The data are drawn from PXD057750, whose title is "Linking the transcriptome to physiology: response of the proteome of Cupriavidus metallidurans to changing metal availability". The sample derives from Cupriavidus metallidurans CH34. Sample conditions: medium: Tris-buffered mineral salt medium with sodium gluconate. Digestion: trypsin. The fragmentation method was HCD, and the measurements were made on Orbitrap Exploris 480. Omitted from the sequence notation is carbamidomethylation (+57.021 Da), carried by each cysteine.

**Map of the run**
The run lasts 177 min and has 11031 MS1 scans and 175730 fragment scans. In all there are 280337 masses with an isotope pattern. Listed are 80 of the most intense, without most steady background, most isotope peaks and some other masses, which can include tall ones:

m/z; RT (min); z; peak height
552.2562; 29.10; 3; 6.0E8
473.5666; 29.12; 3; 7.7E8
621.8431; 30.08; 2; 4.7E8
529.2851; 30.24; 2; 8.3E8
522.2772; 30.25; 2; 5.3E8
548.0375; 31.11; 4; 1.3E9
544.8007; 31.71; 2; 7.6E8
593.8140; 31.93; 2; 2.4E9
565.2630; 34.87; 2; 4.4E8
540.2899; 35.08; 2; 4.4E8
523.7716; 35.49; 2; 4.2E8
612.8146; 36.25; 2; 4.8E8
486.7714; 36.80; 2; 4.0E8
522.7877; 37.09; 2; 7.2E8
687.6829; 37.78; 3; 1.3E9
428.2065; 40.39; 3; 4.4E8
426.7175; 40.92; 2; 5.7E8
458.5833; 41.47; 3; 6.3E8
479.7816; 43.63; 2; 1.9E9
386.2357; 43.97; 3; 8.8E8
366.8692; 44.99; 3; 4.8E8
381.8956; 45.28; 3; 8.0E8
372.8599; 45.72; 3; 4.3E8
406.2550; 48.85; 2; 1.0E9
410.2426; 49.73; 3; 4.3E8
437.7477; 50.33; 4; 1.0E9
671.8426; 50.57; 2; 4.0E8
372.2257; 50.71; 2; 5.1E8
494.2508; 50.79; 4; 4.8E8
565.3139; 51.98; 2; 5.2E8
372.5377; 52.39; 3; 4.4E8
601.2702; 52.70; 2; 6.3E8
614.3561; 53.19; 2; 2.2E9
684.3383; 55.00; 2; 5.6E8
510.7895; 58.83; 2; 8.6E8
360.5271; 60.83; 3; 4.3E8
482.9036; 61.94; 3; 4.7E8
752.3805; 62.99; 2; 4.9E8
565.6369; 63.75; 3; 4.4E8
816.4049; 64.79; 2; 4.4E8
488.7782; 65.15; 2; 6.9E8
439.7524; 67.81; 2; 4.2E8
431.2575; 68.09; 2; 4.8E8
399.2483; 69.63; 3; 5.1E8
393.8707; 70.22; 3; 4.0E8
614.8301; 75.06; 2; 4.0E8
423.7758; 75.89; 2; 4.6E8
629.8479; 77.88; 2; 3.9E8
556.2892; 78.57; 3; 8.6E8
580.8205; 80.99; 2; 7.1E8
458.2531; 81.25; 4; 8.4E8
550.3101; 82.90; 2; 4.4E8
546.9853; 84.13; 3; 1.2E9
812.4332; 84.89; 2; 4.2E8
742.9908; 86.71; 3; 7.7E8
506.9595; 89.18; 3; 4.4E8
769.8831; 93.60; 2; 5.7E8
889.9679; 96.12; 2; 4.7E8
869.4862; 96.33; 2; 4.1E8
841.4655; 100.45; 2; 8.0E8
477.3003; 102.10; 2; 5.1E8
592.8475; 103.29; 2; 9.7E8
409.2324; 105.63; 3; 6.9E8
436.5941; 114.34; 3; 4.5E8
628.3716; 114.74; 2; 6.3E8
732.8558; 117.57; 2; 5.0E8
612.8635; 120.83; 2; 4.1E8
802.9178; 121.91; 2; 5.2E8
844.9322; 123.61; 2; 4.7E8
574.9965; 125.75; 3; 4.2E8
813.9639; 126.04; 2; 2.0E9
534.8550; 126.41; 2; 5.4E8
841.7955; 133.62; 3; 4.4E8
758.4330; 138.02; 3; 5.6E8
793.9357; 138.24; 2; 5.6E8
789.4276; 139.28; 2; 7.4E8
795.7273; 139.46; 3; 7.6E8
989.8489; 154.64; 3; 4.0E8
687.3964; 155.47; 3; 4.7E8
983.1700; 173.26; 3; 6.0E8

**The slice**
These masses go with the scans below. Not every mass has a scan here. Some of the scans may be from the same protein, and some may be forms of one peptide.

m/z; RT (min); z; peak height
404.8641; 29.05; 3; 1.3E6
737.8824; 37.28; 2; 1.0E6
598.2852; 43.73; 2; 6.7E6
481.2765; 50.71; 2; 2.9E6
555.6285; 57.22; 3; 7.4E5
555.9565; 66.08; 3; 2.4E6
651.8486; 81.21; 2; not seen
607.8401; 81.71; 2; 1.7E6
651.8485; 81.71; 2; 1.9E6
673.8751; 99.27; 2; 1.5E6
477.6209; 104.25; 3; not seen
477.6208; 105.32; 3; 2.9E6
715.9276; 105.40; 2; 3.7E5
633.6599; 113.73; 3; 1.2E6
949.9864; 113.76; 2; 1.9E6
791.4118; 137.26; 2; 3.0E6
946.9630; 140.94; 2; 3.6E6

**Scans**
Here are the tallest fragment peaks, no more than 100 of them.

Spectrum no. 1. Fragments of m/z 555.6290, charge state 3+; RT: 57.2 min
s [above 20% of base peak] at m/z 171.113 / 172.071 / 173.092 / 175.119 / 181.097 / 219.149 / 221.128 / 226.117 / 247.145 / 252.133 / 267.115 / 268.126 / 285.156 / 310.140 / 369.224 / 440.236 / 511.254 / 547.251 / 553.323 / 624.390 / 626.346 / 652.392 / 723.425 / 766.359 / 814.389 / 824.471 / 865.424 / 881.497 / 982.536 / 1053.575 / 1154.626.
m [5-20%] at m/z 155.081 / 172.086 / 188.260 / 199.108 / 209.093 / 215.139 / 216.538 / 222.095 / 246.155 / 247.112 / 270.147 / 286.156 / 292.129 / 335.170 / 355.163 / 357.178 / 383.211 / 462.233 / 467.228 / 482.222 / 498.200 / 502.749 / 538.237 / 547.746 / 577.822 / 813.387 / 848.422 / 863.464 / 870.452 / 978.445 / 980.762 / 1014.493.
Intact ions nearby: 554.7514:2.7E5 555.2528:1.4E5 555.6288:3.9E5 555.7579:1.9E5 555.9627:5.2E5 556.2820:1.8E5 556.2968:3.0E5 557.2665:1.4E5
Explained peaks: 175.119 = y1+ +R | 246.155 = y2+ +A | 383.211 = y3+ +H | 440.236 = y4+ +G | 553.323 = y5+ +L | 652.392 = y6+ +V | 723.425 = y7+ +A | 824.471 = y8+ +T | 881.497 = y9+ +G | 982.536 = y10+ +T | 1053.575 = y11+ +A | 1154.626 = y12+ +T | 577.822 = y12++ | 626.346 = y13++ +P | 172.071 = b2+ +NG | 285.156 = b3+ +L | 511.254 = b5+ +EP | 268.126 = b3-NH3+ | 766.359 = b8-H2O+ | 155.081 = int TA-H2O | 171.113 = int GL | 173.092 = int TA | 181.097 = int PT-H2O | 199.108 = int PT | 252.133 = int PTA-H2O | 270.147 = int PTA
Potential peptides:
  NGLEPTATGTAVLGHAR | 99%
From: Transcriptional regulator, LysR family (Rmet_4033, Q1LG25)

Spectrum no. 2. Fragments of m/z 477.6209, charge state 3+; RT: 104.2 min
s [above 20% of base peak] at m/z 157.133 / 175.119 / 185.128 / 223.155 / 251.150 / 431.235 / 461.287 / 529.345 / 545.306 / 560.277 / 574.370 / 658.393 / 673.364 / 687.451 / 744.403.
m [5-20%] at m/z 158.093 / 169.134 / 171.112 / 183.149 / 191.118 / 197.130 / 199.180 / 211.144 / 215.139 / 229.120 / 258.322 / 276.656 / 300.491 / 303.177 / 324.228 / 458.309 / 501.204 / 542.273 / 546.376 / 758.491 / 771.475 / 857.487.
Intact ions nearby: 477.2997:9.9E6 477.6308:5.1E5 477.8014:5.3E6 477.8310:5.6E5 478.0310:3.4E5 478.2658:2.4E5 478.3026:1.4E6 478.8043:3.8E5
Explained peaks: 175.119 = y1+ +R | 303.177 = y2+ +Q | 431.235 = y3+ +Q | 560.277 = y4+ +E | 673.364 = y5+ +L | 744.403 = y6+ +A | 857.487 = y7+ +L | 251.150 = b2+ +HL | 461.287 = b4+ +PL | 574.370 = b5+ +L | 687.451 = b6+ +L | 758.491 = b7+ +A | 158.093 = y1-NH3+ | 223.155 = a2+ | 546.376 = a5+ | 157.133 = int LA-CO | 183.149 = int LP-CO | 185.128 = int LA | 211.144 = int LP | 324.228 = int LPL
Potential peptides:
  HLPLLLALEQQR | 99%
From: Transcriptional regulator, LysR family (Rmet_4033, Q1LG25)

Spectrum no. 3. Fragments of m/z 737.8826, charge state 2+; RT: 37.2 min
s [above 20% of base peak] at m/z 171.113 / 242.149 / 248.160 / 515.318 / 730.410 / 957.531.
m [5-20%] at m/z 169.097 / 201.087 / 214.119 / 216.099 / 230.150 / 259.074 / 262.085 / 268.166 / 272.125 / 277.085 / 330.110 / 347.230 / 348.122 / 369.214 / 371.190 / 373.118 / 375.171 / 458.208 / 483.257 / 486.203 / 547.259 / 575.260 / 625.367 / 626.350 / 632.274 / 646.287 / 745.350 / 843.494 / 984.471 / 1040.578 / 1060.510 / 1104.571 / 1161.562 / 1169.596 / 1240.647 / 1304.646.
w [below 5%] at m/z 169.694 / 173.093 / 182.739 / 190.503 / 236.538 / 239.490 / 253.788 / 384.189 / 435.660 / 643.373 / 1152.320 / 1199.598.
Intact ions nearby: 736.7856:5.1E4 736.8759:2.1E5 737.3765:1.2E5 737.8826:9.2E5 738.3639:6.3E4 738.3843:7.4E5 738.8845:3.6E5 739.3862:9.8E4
Explained peaks: 248.160 = y2+ +TK | 347.230 = y3+ +V | 515.318 = y5+ +PA | 643.373 = y6+ +Q | 730.410 = y7+ +S | 843.494 = y8+ +L | 957.531 = y9+ +N | 1104.571 = y10+ +M[Oxidation] | 1304.646 = y12+ +AE | 171.113 = b2+ +VA | 242.149 = b3+ +A | 371.190 = b4+ +E | 632.274 = b6+ +M[Oxidation]N | 745.350 = b7+ +L | 230.150 = y2-H2O+ | 625.367 = y6-H2O+ | 626.350 = y6-NH3+ | 1040.578 = y10-CH4SO+ | 1240.647 = y12-CH4SO+ | 169.097 = int PA | 173.093 = int AE-CO | 201.087 = int AE | 216.099 = int SQ | 259.074 = int EM[Oxidation]-H2O | 262.085 = int M[Oxidation]N | 268.166 = int PAV | 272.125 = int AAE | 277.085 = int EM[Oxidation] | 330.110 = int AEM[Oxidation]-H2O | 348.122 = int AEM[Oxidation] | 369.214 = int PAVT | 375.171 = int M[Oxidation]NL | 384.189 = int SQPA
Potential peptides:
  VAAEM[Oxidation]NLSQPAVTK | 99%
From: Transcriptional regulator, LysR family (Rmet_4033, Q1LG25)

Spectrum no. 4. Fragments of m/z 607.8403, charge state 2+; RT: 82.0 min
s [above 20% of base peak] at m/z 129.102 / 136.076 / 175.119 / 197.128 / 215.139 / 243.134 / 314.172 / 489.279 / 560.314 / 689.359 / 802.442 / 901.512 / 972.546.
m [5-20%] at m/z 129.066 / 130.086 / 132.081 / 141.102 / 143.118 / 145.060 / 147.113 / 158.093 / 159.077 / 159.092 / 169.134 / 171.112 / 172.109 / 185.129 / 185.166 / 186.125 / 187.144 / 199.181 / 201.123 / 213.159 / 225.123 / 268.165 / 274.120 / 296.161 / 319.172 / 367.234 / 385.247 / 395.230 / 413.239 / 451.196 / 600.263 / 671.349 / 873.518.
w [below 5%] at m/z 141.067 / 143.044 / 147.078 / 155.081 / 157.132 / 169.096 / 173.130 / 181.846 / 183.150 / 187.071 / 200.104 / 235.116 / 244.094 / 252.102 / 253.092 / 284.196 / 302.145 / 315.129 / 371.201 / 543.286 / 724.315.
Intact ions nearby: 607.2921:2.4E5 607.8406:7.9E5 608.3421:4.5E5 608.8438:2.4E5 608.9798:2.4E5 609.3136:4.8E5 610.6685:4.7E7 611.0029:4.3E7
Explained peaks: 175.119 = y1+ +R | 319.172 = y3+ +SG | 489.279 = y5+ +GL | 560.314 = y6+ +A | 689.359 = y7+ +E | 802.442 = y8+ +I | 901.512 = y9+ +V | 972.546 = y10+ +A | 243.134 = b2+ +EL | 314.172 = b3+ +A | 413.239 = b4+ +V | 158.093 = y1-NH3+ | 302.145 = y3-NH3+ | 543.286 = y6-NH3+ | 671.349 = y7-H2O+ | 225.123 = b2-H2O+ | 296.161 = b3-H2O+ | 395.230 = b4-H2O+ | 215.139 = a2+ | 385.247 = a4+ | 129.066 = int AG | 143.118 = int AV-CO | 145.060 = int SG | 157.132 = int LA-CO | 171.112 = int AV | 173.130 = int LS-CO | 185.129 = int LA | 185.166 = int VI-CO | 201.123 = int LS | 213.159 = int VI | 284.196 = int LAV
Potential peptides:
  ELAVIEAGLSGR | 99%
From: Transcriptional regulator, LysR family (Rmet_4033, Q1LG25)

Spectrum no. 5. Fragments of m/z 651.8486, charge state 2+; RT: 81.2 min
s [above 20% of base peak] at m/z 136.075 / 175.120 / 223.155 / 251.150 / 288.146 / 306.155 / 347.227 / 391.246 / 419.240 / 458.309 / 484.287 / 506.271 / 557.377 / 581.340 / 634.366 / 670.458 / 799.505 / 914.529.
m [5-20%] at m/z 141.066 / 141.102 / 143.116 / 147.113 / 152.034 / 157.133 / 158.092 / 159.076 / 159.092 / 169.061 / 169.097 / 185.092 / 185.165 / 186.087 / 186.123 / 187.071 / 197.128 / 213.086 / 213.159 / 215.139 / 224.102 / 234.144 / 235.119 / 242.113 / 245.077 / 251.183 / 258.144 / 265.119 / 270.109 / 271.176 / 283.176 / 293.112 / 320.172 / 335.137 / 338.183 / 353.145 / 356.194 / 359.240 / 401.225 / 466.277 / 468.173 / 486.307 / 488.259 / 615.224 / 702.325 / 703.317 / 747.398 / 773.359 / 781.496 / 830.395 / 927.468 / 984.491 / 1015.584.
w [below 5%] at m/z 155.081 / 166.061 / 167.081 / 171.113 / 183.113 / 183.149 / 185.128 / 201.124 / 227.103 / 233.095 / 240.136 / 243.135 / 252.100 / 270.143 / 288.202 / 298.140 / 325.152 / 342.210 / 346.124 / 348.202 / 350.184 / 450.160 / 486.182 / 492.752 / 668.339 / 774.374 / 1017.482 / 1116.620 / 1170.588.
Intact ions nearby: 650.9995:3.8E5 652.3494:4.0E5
Explained peaks: 175.120 = y1+ +R | 288.202 = y2+ +L | 359.240 = y3+ +A | 458.309 = y4+ +V | 557.377 = y5+ +V | 670.458 = y6+ +L | 799.505 = y7+ +E | 914.529 = y8+ +D | 1015.584 = y9+ +T | 1116.620 = y10+ +T | 187.071 = b2+ +EG | 158.092 = y1-NH3+ | 271.176 = y2-NH3+ | 342.210 = y3-NH3+ | 781.496 = y7-H2O+ | 391.246 = y7-H2O++ | 169.061 = b2-H2O+ | 270.109 = b3-H2O+ | 486.182 = b5-H2O+ | 615.224 = b6-H2O+ | 159.076 = a2+ | 346.124 = int TDE
Potential peptides:
  EGTTDELVVALR | 99%
From: Transcriptional regulator, LysR family (Rmet_4033, Q1LG25)

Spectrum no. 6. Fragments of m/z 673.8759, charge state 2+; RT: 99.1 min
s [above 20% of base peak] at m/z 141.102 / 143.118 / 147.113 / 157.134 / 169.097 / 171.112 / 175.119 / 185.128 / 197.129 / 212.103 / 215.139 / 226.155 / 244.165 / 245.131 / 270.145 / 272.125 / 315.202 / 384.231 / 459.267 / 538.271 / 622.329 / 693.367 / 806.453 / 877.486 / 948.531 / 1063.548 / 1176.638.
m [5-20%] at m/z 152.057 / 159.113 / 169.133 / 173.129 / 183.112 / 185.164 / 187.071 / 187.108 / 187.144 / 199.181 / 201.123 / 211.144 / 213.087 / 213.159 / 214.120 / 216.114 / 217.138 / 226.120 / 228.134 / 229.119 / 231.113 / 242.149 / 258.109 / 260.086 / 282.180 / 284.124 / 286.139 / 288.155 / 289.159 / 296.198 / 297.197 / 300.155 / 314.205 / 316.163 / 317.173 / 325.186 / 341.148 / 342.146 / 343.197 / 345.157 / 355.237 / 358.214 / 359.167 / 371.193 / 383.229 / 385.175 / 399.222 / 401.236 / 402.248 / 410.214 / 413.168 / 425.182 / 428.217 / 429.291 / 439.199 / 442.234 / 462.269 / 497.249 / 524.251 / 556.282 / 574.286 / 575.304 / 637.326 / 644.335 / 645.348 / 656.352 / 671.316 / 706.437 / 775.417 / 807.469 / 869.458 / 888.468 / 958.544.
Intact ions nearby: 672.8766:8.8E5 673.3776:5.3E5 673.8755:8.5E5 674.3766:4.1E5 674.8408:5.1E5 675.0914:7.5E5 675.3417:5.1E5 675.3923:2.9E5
Explained peaks: 175.119 = y1+ +R | 289.159 = y2+ +N | 402.248 = y3+ +L | 459.267 = y4+ +G | 622.329 = y5+ +Y | 693.367 = y6+ +A | 806.453 = y7+ +L | 877.486 = y8+ +A | 948.531 = y9+ +A | 1063.548 = y10+ +D | 1176.638 = y11+ +L | 171.112 = b2+ +AV | 399.222 = b4+ +LD | 442.234 = y4-NH3+ | 143.118 = a2+ | 258.109 = int DAA | 300.155 = int LDA | 371.193 = int LDAA
Potential peptides:
  AVLDAALAYGLNR | 99%
From: Transcriptional regulator, LysR family (Rmet_4033, Q1LG25)

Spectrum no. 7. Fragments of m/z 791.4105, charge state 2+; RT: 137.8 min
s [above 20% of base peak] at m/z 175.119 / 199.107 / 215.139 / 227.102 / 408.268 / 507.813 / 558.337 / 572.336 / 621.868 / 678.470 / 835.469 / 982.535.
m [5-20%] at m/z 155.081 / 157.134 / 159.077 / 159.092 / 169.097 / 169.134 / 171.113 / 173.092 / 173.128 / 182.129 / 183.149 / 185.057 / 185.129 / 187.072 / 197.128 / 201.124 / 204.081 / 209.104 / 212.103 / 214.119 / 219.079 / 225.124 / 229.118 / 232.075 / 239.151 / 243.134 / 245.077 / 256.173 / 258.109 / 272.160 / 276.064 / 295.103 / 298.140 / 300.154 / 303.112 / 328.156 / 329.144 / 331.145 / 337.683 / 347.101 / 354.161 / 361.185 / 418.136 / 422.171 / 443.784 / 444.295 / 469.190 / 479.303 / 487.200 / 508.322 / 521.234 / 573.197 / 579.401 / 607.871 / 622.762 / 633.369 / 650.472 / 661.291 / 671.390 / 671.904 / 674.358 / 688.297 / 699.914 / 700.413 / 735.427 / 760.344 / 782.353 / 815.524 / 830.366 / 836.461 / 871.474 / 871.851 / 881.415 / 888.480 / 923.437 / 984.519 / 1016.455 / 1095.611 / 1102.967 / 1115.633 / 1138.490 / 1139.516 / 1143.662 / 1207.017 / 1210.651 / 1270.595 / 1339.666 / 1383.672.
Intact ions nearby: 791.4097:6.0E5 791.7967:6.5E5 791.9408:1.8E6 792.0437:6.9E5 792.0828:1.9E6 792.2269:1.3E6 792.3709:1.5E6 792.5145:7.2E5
Explained peaks: 175.119 = y1+ +R | 633.369 = y5+ | 835.469 = y7+ +TT | 982.535 = y8+ +F | 1095.611 = y9+ +I | 1210.651 = y10+ +D | 1339.666 = y11+ +E | 243.134 = b2+ +EI | 487.200 = b4+ +ED | 225.124 = b2-H2O+ | 354.161 = b3-H2O+ | 469.190 = b4-H2O+ | 215.139 = a2+
Potential peptides:
  EIEDIFTTPLFTR | 99%
From: Transcriptional regulator, LysR family (Rmet_4033, Q1LG25)
Likely interfering peptide: LAEM[Oxidation]EAYVLENNVVNFVCDK (3+, m/z 791.71): 185.129 = b2+ | 422.171 = y3+ | 521.234 = y4+ | 782.353 = y6+ | 881.415 = y7+

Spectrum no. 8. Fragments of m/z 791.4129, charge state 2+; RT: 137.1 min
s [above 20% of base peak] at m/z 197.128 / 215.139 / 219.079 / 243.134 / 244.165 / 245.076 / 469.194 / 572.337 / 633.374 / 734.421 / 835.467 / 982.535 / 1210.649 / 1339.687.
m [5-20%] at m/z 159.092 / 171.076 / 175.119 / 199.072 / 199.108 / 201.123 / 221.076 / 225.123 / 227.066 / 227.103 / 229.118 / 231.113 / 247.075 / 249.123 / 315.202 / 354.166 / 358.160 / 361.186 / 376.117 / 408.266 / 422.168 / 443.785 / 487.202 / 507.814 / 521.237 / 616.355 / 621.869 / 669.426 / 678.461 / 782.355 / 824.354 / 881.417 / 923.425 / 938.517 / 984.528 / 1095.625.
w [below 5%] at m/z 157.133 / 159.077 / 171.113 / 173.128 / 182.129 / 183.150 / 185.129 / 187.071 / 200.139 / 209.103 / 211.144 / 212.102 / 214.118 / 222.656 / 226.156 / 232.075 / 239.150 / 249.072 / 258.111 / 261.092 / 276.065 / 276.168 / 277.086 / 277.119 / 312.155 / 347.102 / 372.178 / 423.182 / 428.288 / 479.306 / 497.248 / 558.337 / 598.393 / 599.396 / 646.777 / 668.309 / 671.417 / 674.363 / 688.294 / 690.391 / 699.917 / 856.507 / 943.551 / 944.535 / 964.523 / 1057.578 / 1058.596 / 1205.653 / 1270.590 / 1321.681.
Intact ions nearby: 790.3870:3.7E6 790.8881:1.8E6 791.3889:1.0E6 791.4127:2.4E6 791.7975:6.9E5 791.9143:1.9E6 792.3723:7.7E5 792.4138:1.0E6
The same precursor as scan 7. The peaks in common include scan 7's b4+, y1+, y5+, y7+, y8+, y9+, y10+ and y11+.
Explained peaks: 175.119 = y1+ +R | 276.168 = y2+ +T | 633.374 = y5+ +PLF | 734.421 = y6+ +T | 835.467 = y7+ +T | 982.535 = y8+ +F | 1095.625 = y9+ +I | 1210.649 = y10+ +D | 1339.687 = y11+ +E | 243.134 = b2+ +EI | 372.178 = b3+ +E | 487.202 = b4+ +D | 964.523 = y8-H2O+ | 1321.681 = y11-H2O+ | 225.123 = b2-H2O+ | 354.166 = b3-H2O+ | 469.194 = b4-H2O+ | 215.139 = a2+ | 171.113 = int TP-CO | 183.150 = int PL-CO | 199.108 = int TP | 201.123 = int DI-CO | 211.144 = int PL | 227.066 = int ED-H2O | 229.118 = int DI | 231.113 = int FT-H2O | 245.076 = int ED | 249.123 = int FT | 358.160 = int IED
Potential peptides:
  EIEDIFTTPLFTR | 99%
From: Transcriptional regulator, LysR family (Rmet_4033, Q1LG25)
Likely interfering peptide: LAEM[Oxidation]EAYVLENNVVNFVCDK (3+, m/z 791.71): 185.129 = b2+ | 422.168 = y3+ | 521.237 = y4+ | 668.309 = y5+ | 782.355 = y6+ | 824.354 = b7+ | 881.417 = y7+ | 923.425 = b8+

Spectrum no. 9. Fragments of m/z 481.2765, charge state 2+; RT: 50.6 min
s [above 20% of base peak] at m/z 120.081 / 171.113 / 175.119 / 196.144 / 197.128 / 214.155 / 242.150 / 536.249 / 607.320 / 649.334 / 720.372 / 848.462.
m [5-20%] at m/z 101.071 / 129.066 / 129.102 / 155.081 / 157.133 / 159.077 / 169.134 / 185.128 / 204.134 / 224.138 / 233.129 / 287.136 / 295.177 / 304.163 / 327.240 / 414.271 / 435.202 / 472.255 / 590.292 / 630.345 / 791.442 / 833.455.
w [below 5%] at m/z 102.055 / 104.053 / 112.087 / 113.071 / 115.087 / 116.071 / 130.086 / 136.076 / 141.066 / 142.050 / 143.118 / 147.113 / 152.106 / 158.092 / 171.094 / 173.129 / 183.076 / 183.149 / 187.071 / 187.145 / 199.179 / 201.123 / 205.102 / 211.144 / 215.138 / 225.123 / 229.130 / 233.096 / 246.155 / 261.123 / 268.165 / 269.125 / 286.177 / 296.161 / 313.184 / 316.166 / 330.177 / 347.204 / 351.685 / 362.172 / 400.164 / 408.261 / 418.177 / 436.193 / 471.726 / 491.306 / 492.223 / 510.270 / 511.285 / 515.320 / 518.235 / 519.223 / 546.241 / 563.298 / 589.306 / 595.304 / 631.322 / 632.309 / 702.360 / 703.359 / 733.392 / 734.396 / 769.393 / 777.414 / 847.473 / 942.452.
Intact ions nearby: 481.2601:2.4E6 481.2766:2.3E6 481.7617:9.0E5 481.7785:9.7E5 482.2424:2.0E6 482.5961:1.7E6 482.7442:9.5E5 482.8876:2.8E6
Explained peaks: 175.119 = y1+ +R | 246.155 = y2+ +A | 347.204 = y3+ +T | 510.270 = y4+ +Y | 607.320 = y5+ +P | 304.163 = y5++ | 791.442 = y7+ +AI | 848.462 = y8+ +G | 171.113 = b2+ +IG | 242.150 = b3+ +A | 158.092 = y1-NH3+ | 229.130 = y2-NH3+ | 330.177 = y3-NH3+ | 589.306 = y5-H2O+ | 590.292 = y5-NH3+ | 224.138 = b3-H2O+ | 143.118 = a2+ | 214.155 = a3+ | 101.071 = int GA-CO | 129.066 = int GA | 157.133 = int AI-CO | 183.149 = int IP-CO | 185.128 = int AI | 211.144 = int IP | 233.129 = int PY-CO | 261.123 = int PY | 362.172 = int PYT | 112.087 = imm. R-NH3 | 136.076 = imm. Y
Potential peptides:
  IGAIPYTAR | 99%
From: Transcriptional regulator, LysR family (Rmet_4033, Q1LG25)
Likely interfering peptide: QIALTMER (2+, m/z 481.26): 313.184 = b3+ | 435.202 = y3+ | 536.249 = y4+ | 649.334 = y5+ | 720.372 = y6+ | 833.455 = y7+

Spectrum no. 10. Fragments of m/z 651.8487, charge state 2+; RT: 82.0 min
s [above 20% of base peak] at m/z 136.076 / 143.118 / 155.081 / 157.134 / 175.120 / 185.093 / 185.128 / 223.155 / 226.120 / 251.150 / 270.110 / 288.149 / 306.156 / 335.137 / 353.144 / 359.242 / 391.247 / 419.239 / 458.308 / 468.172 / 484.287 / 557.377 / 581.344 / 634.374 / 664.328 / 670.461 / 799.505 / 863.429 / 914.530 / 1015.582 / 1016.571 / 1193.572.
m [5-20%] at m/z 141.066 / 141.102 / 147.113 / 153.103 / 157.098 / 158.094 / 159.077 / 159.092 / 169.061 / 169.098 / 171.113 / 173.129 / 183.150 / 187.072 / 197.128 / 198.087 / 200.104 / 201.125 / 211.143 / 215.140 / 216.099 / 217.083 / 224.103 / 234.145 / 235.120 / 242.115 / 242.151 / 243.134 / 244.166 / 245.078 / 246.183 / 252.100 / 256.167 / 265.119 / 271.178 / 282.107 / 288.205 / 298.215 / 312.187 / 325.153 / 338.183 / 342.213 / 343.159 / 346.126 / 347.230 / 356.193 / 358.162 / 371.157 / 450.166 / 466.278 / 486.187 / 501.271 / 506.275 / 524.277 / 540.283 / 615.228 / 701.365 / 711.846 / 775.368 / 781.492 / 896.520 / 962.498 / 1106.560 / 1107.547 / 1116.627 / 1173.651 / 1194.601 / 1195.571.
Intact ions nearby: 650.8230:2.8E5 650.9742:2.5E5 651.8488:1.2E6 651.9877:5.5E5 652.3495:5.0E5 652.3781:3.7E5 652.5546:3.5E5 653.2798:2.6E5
Same precursor as scan 5. Shared peaks include scan 5's y3+, y4+, y5+, y6+, y7+, y8+, y9+ and y10+.
Explained peaks: 175.120 = y1+ +R | 288.205 = y2+ +L | 359.242 = y3+ +A | 458.308 = y4+ +V | 557.377 = y5+ +V | 670.461 = y6+ +L | 799.505 = y7+ +E | 914.530 = y8+ +D | 1015.582 = y9+ +T | 1116.627 = y10+ +T | 1173.651 = y11+ +G | 187.072 = b2+ +EG | 158.094 = y1-NH3+ | 271.178 = y2-NH3+ | 342.213 = y3-NH3+ | 781.492 = y7-H2O+ | 391.247 = y7-H2O++ | 896.520 = y8-H2O+ | 169.061 = b2-H2O+ | 270.110 = b3-H2O+ | 371.157 = b4-H2O+ | 486.187 = b5-H2O+ | 615.228 = b6-H2O+ | 159.077 = a2+ | 346.126 = int TDE | 358.162 = int DEL
Potential peptides:
  EGTTDELVVALR | 99%
From: Transcriptional regulator, LysR family (Rmet_4033, Q1LG25)

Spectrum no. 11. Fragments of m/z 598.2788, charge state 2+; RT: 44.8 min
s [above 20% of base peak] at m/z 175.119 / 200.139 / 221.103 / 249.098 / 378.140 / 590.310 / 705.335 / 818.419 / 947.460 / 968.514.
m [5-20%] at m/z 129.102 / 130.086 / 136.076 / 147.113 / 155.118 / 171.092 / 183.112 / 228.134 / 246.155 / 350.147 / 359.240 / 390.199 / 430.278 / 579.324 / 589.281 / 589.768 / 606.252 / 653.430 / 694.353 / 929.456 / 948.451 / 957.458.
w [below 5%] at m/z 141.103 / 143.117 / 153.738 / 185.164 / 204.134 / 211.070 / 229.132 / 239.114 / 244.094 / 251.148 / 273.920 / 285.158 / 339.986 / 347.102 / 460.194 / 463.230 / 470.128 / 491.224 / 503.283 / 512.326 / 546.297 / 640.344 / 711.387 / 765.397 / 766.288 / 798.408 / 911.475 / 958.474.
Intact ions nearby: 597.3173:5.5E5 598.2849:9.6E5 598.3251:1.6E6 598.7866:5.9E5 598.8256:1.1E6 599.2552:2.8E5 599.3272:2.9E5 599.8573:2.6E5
Explained peaks: 175.119 = y1+ +R | 246.155 = y2+ +A | 359.240 = y3+ +I | 430.278 = y4+ +A | 590.310 = y5+ +C | 705.335 = y6+ +D | 818.419 = y7+ +L | 947.460 = y8+ +E | 249.098 = b2+ +[Gln->pyro-Glu]-QH | 378.140 = b3+ +E | 491.224 = b4+ +L | 606.252 = b5+ +D | 766.288 = b6+ +C | 229.132 = y2-NH3+ | 929.456 = y8-H2O+ | 221.103 = a2+ | 350.147 = a3+ | 463.230 = a4+ | 589.768 = precursor-NH3++ | 347.102 = int DCA
Potential peptides:
  [Gln->pyro-Glu]-QHELDCAIAR | 99%
From: Transcriptional regulator, LysR family (Rmet_4033, Q1LG25)

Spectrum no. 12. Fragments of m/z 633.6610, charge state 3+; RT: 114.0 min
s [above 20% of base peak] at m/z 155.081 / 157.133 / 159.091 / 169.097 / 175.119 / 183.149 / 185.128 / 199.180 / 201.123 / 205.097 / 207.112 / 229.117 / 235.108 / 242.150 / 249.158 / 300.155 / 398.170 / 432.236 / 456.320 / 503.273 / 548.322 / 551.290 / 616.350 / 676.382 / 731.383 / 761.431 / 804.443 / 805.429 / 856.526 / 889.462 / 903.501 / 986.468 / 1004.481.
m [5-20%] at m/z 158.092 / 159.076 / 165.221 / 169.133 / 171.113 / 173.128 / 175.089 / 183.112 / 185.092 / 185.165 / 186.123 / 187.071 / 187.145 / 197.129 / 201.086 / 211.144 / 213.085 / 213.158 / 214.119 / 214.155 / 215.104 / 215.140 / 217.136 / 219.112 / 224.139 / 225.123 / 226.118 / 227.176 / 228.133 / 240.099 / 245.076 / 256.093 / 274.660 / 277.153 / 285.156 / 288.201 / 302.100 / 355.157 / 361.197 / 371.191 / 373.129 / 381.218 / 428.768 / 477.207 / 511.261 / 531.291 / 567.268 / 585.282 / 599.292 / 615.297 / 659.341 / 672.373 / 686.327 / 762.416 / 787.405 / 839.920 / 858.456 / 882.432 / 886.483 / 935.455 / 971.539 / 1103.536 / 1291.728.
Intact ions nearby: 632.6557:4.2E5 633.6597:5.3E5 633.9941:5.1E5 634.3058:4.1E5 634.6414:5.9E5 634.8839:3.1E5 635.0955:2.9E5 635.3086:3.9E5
Explained peaks: 175.119 = y1+ +R | 548.322 = y4+ +PLY | 274.660 = y4++ | 676.382 = y5+ +Q | 804.443 = y6+ +Q | 903.501 = y7+ +V | 659.341 = y11++ | 235.108 = b2+ +SF | 398.170 = b3+ +Y | 511.261 = b4+ +L | 158.092 = y1-NH3+ | 531.291 = y4-NH3+ | 787.405 = y6-NH3+ | 886.483 = y7-NH3+ | 207.112 = a2+ | 242.150 = int LAG | 302.100 = int GED | 371.191 = int LAGE
Potential peptides:
  SFYLAGEDIVQQPLYR | 99%
From: Transcriptional regulator, LysR family (Rmet_4033, Q1LG25)

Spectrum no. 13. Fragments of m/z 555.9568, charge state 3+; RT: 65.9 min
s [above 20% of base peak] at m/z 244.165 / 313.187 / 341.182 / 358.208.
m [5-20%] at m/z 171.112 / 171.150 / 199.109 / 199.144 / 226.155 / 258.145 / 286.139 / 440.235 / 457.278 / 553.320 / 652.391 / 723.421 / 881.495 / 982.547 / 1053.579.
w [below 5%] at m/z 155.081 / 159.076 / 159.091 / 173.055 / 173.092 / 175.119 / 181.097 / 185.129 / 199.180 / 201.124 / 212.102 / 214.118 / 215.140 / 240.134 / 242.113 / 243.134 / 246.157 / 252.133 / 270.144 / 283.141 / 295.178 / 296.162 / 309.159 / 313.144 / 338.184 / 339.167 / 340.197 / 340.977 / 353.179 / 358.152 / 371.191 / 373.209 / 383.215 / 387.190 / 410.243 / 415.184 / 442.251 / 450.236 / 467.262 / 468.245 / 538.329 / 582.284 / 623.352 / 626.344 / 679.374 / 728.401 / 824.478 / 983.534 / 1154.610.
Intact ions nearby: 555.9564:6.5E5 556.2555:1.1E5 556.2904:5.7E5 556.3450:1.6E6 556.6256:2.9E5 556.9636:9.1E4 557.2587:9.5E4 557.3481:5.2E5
Relative to scan 1, this peptide measures about 0.98 Da heavier. The peaks in common include scan 1's y6+, y7+, y8+, y9+, y10+, y11+, y12+ and y13++. Shifted by that mass: that scan's b2+ to 173.055, b3+ to 286.139.
Explained peaks: 175.119 = y1+ +R | 246.157 = y2+ +A | 383.215 = y3+ +H | 440.235 = y4+ +G | 553.320 = y5+ +L | 652.391 = y6+ +V | 723.421 = y7+ +A | 824.478 = y8+ +T | 881.495 = y9+ +G | 982.547 = y10+ +T | 1053.579 = y11+ +A | 1154.610 = y12+ +T | 626.344 = y13++ +P | 173.055 = b2+ +N[Deamidated]G | 286.139 = b3+ +L | 415.184 = b4+ +E | 258.145 = a3+ | 387.190 = a4+ | 252.133 = int PTA-H2O | 270.144 = int PTA | 371.191 = int PTAT
Potential peptides:
  N[Deamidated]GLEPTATGTAVLGHAR | 98%
From: Transcriptional regulator, LysR family (Rmet_4033, Q1LG25)

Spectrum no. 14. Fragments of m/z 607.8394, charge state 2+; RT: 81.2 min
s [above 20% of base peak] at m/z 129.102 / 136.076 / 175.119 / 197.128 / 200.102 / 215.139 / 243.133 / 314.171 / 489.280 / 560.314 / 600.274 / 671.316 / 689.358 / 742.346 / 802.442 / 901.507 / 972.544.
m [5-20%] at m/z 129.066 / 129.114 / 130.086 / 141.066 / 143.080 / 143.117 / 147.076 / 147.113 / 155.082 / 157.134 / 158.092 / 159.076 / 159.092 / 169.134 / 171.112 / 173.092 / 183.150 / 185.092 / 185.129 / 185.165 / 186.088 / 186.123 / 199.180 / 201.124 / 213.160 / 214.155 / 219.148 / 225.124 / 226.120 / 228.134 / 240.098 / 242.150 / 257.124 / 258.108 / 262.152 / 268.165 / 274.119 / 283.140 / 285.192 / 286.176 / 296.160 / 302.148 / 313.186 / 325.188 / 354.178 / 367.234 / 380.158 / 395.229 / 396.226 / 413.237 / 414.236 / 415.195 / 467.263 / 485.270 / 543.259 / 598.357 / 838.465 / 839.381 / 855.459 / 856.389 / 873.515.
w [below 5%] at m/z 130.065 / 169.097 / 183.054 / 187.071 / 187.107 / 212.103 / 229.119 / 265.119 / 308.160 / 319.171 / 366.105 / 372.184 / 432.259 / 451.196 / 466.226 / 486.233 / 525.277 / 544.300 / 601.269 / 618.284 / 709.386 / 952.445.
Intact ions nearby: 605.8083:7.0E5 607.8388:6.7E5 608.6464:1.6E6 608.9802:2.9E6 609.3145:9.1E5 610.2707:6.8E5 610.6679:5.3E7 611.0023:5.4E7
Same precursor as scan 4. The peaks in common include that scan's y1+, y3+, y5+, y6+, y7+, y8+, y9+ and y10+.
Explained peaks: 175.119 = y1+ +R | 319.171 = y3+ +SG | 432.259 = y4+ +L | 489.280 = y5+ +G | 560.314 = y6+ +A | 689.358 = y7+ +E | 802.442 = y8+ +I | 901.507 = y9+ +V | 972.544 = y10+ +A | 243.133 = b2+ +EL | 314.171 = b3+ +A | 413.237 = b4+ +V | 158.092 = y1-NH3+ | 302.148 = y3-NH3+ | 225.124 = b2-H2O+ | 296.160 = b3-H2O+ | 395.229 = b4-H2O+ | 215.139 = a2+ | 286.176 = a3+ | 129.066 = int AG | 143.117 = int AV-CO | 157.134 = int LA-CO | 171.112 = int AV | 185.129 = int LA | 185.165 = int VI-CO | 201.124 = int LS | 213.160 = int VI | 240.098 = int EAG-H2O | 242.150 = int AGL | 258.108 = int EAG | 129.114 = imm. R
Potential peptides:
  ELAVIEAGLSGR | 99%
From: Transcriptional regulator, LysR family (Rmet_4033, Q1LG25)

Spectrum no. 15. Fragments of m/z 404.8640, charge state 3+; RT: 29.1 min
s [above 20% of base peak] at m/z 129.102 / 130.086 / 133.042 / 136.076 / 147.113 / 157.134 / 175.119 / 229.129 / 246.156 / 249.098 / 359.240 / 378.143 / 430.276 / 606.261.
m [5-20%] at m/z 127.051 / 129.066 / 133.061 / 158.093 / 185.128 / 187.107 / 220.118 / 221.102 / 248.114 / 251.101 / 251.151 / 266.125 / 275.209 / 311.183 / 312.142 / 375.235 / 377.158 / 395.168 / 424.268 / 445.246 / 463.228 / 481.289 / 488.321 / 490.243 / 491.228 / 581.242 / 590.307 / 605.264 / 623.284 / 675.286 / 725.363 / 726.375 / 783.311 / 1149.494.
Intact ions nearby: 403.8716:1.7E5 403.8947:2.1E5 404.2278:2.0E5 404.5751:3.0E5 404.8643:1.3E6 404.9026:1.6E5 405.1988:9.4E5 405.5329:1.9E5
Against scan 11, the neutral mass is about 17.03 Da heavier. The peaks in common include scan 11's y1+, y2+, y3+, y4+ and y5+. Shifted by that mass: scan 11's b2+ to 266.125, b3+ to 395.168, b5+ to 623.284, b6+ to 783.311.
Explained peaks: 175.119 = y1+ +R | 246.156 = y2+ +A | 359.240 = y3+ +I | 430.276 = y4+ +A | 590.307 = y5+ +C | 266.125 = b2+ +QH | 395.168 = b3+ +E | 623.284 = b5+ +LD | 312.142 = b5++ | 783.311 = b6+ +C | 158.093 = y1-NH3+ | 229.129 = y2-NH3+ | 248.114 = b2-H2O+ | 249.098 = b2-NH3+ | 377.158 = b3-H2O+ | 378.143 = b3-NH3+ | 490.243 = b4-H2O+ | 491.228 = b4-NH3+ | 605.264 = b5-H2O+ | 157.134 = int AI-CO | 185.128 = int AI | 133.042 = imm. C(cam)
Potential peptides:
  QHELDCAIAR | 99%
From: Transcriptional regulator, LysR family (Rmet_4033, Q1LG25)

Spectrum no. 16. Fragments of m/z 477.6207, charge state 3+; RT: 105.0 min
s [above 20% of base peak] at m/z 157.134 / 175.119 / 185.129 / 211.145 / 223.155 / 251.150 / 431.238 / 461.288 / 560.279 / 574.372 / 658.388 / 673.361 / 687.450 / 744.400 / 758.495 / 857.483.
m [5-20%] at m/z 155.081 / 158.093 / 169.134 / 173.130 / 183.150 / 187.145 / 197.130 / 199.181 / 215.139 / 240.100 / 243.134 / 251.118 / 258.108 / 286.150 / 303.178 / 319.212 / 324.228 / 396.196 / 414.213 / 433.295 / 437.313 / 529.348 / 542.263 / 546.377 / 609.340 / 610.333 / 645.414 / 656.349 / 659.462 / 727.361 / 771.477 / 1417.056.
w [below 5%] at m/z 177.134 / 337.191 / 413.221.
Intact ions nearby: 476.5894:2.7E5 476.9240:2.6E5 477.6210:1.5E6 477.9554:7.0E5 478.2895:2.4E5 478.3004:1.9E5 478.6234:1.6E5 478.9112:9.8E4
Same precursor as scan 2. The peaks in common include scan 2's b7+, y1+, y2+, y3+, y4+, y5+, y6+ and y7+.
Explained peaks: 175.119 = y1+ +R | 303.178 = y2+ +Q | 431.238 = y3+ +Q | 560.279 = y4+ +E | 673.361 = y5+ +L | 744.400 = y6+ +A | 857.483 = y7+ +L | 251.150 = b2+ +HL | 461.288 = b4+ +PL | 574.372 = b5+ +L | 687.450 = b6+ +L | 758.495 = b7+ +A | 158.093 = y1-NH3+ | 286.150 = y2-NH3+ | 414.213 = y3-NH3+ | 542.263 = y4-H2O+ | 223.155 = a2+ | 433.295 = a4+ | 546.377 = a5+ | 659.462 = a6+ | 157.134 = int LA-CO | 183.150 = int LP-CO | 185.129 = int LA | 211.145 = int LP | 215.139 = int LE-CO | 240.100 = int EQ-H2O | 243.134 = int LE | 258.108 = int EQ | 324.228 = int LPL | 437.313 = int LPLL
Potential peptides:
  HLPLLLALEQQR | 99%
From: Transcriptional regulator, LysR family (Rmet_4033, Q1LG25)

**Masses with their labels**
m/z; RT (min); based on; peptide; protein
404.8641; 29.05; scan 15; QHELDCAIAR; Transcriptional regulator, LysR family (Q1LG25)
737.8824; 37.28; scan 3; VAAEM[Oxidation]NLSQPAVTK; Transcriptional regulator, LysR family (Q1LG25)
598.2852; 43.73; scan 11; [Gln->pyro-Glu]-QHELDCAIAR; Transcriptional regulator, LysR family (Q1LG25)
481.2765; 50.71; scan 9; IGAIPYTAR; Transcriptional regulator, LysR family (Q1LG25)
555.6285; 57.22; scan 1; NGLEPTATGTAVLGHAR; Transcriptional regulator, LysR family (Q1LG25)
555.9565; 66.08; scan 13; N[Deamidated]GLEPTATGTAVLGHAR; Transcriptional regulator, LysR family (Q1LG25)
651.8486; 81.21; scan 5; EGTTDELVVALR; Transcriptional regulator, LysR family (Q1LG25)
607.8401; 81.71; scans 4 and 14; ELAVIEAGLSGR; Transcriptional regulator, LysR family (Q1LG25)
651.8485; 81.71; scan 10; EGTTDELVVALR; Transcriptional regulator, LysR family (Q1LG25)
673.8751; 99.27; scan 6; AVLDAALAYGLNR; Transcriptional regulator, LysR family (Q1LG25)
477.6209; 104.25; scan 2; HLPLLLALEQQR; Transcriptional regulator, LysR family (Q1LG25)
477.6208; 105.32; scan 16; HLPLLLALEQQR; Transcriptional regulator, LysR family (Q1LG25)
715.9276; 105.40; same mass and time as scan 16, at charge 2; HLPLLLALEQQR; Transcriptional regulator, LysR family (Q1LG25)
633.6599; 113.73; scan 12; SFYLAGEDIVQQPLYR; Transcriptional regulator, LysR family (Q1LG25)
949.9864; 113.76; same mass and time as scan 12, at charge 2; SFYLAGEDIVQQPLYR; Transcriptional regulator, LysR family (Q1LG25)
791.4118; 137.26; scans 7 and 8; EIEDIFTTPLFTR; Transcriptional regulator, LysR family (Q1LG25)
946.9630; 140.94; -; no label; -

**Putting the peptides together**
- Scans 1, 2, 3, 4, 5, 6, 7, 8, 9, 10, 11, 12, 13, 14, 15 and 16: 10 peptides of Transcriptional regulator, LysR family (Rmet_4033, Q1LG25). These scans cover residues 34-45, 50-63, 67-79, 82-98, 110-121, 124-145 and 155-192 of its 326 residues.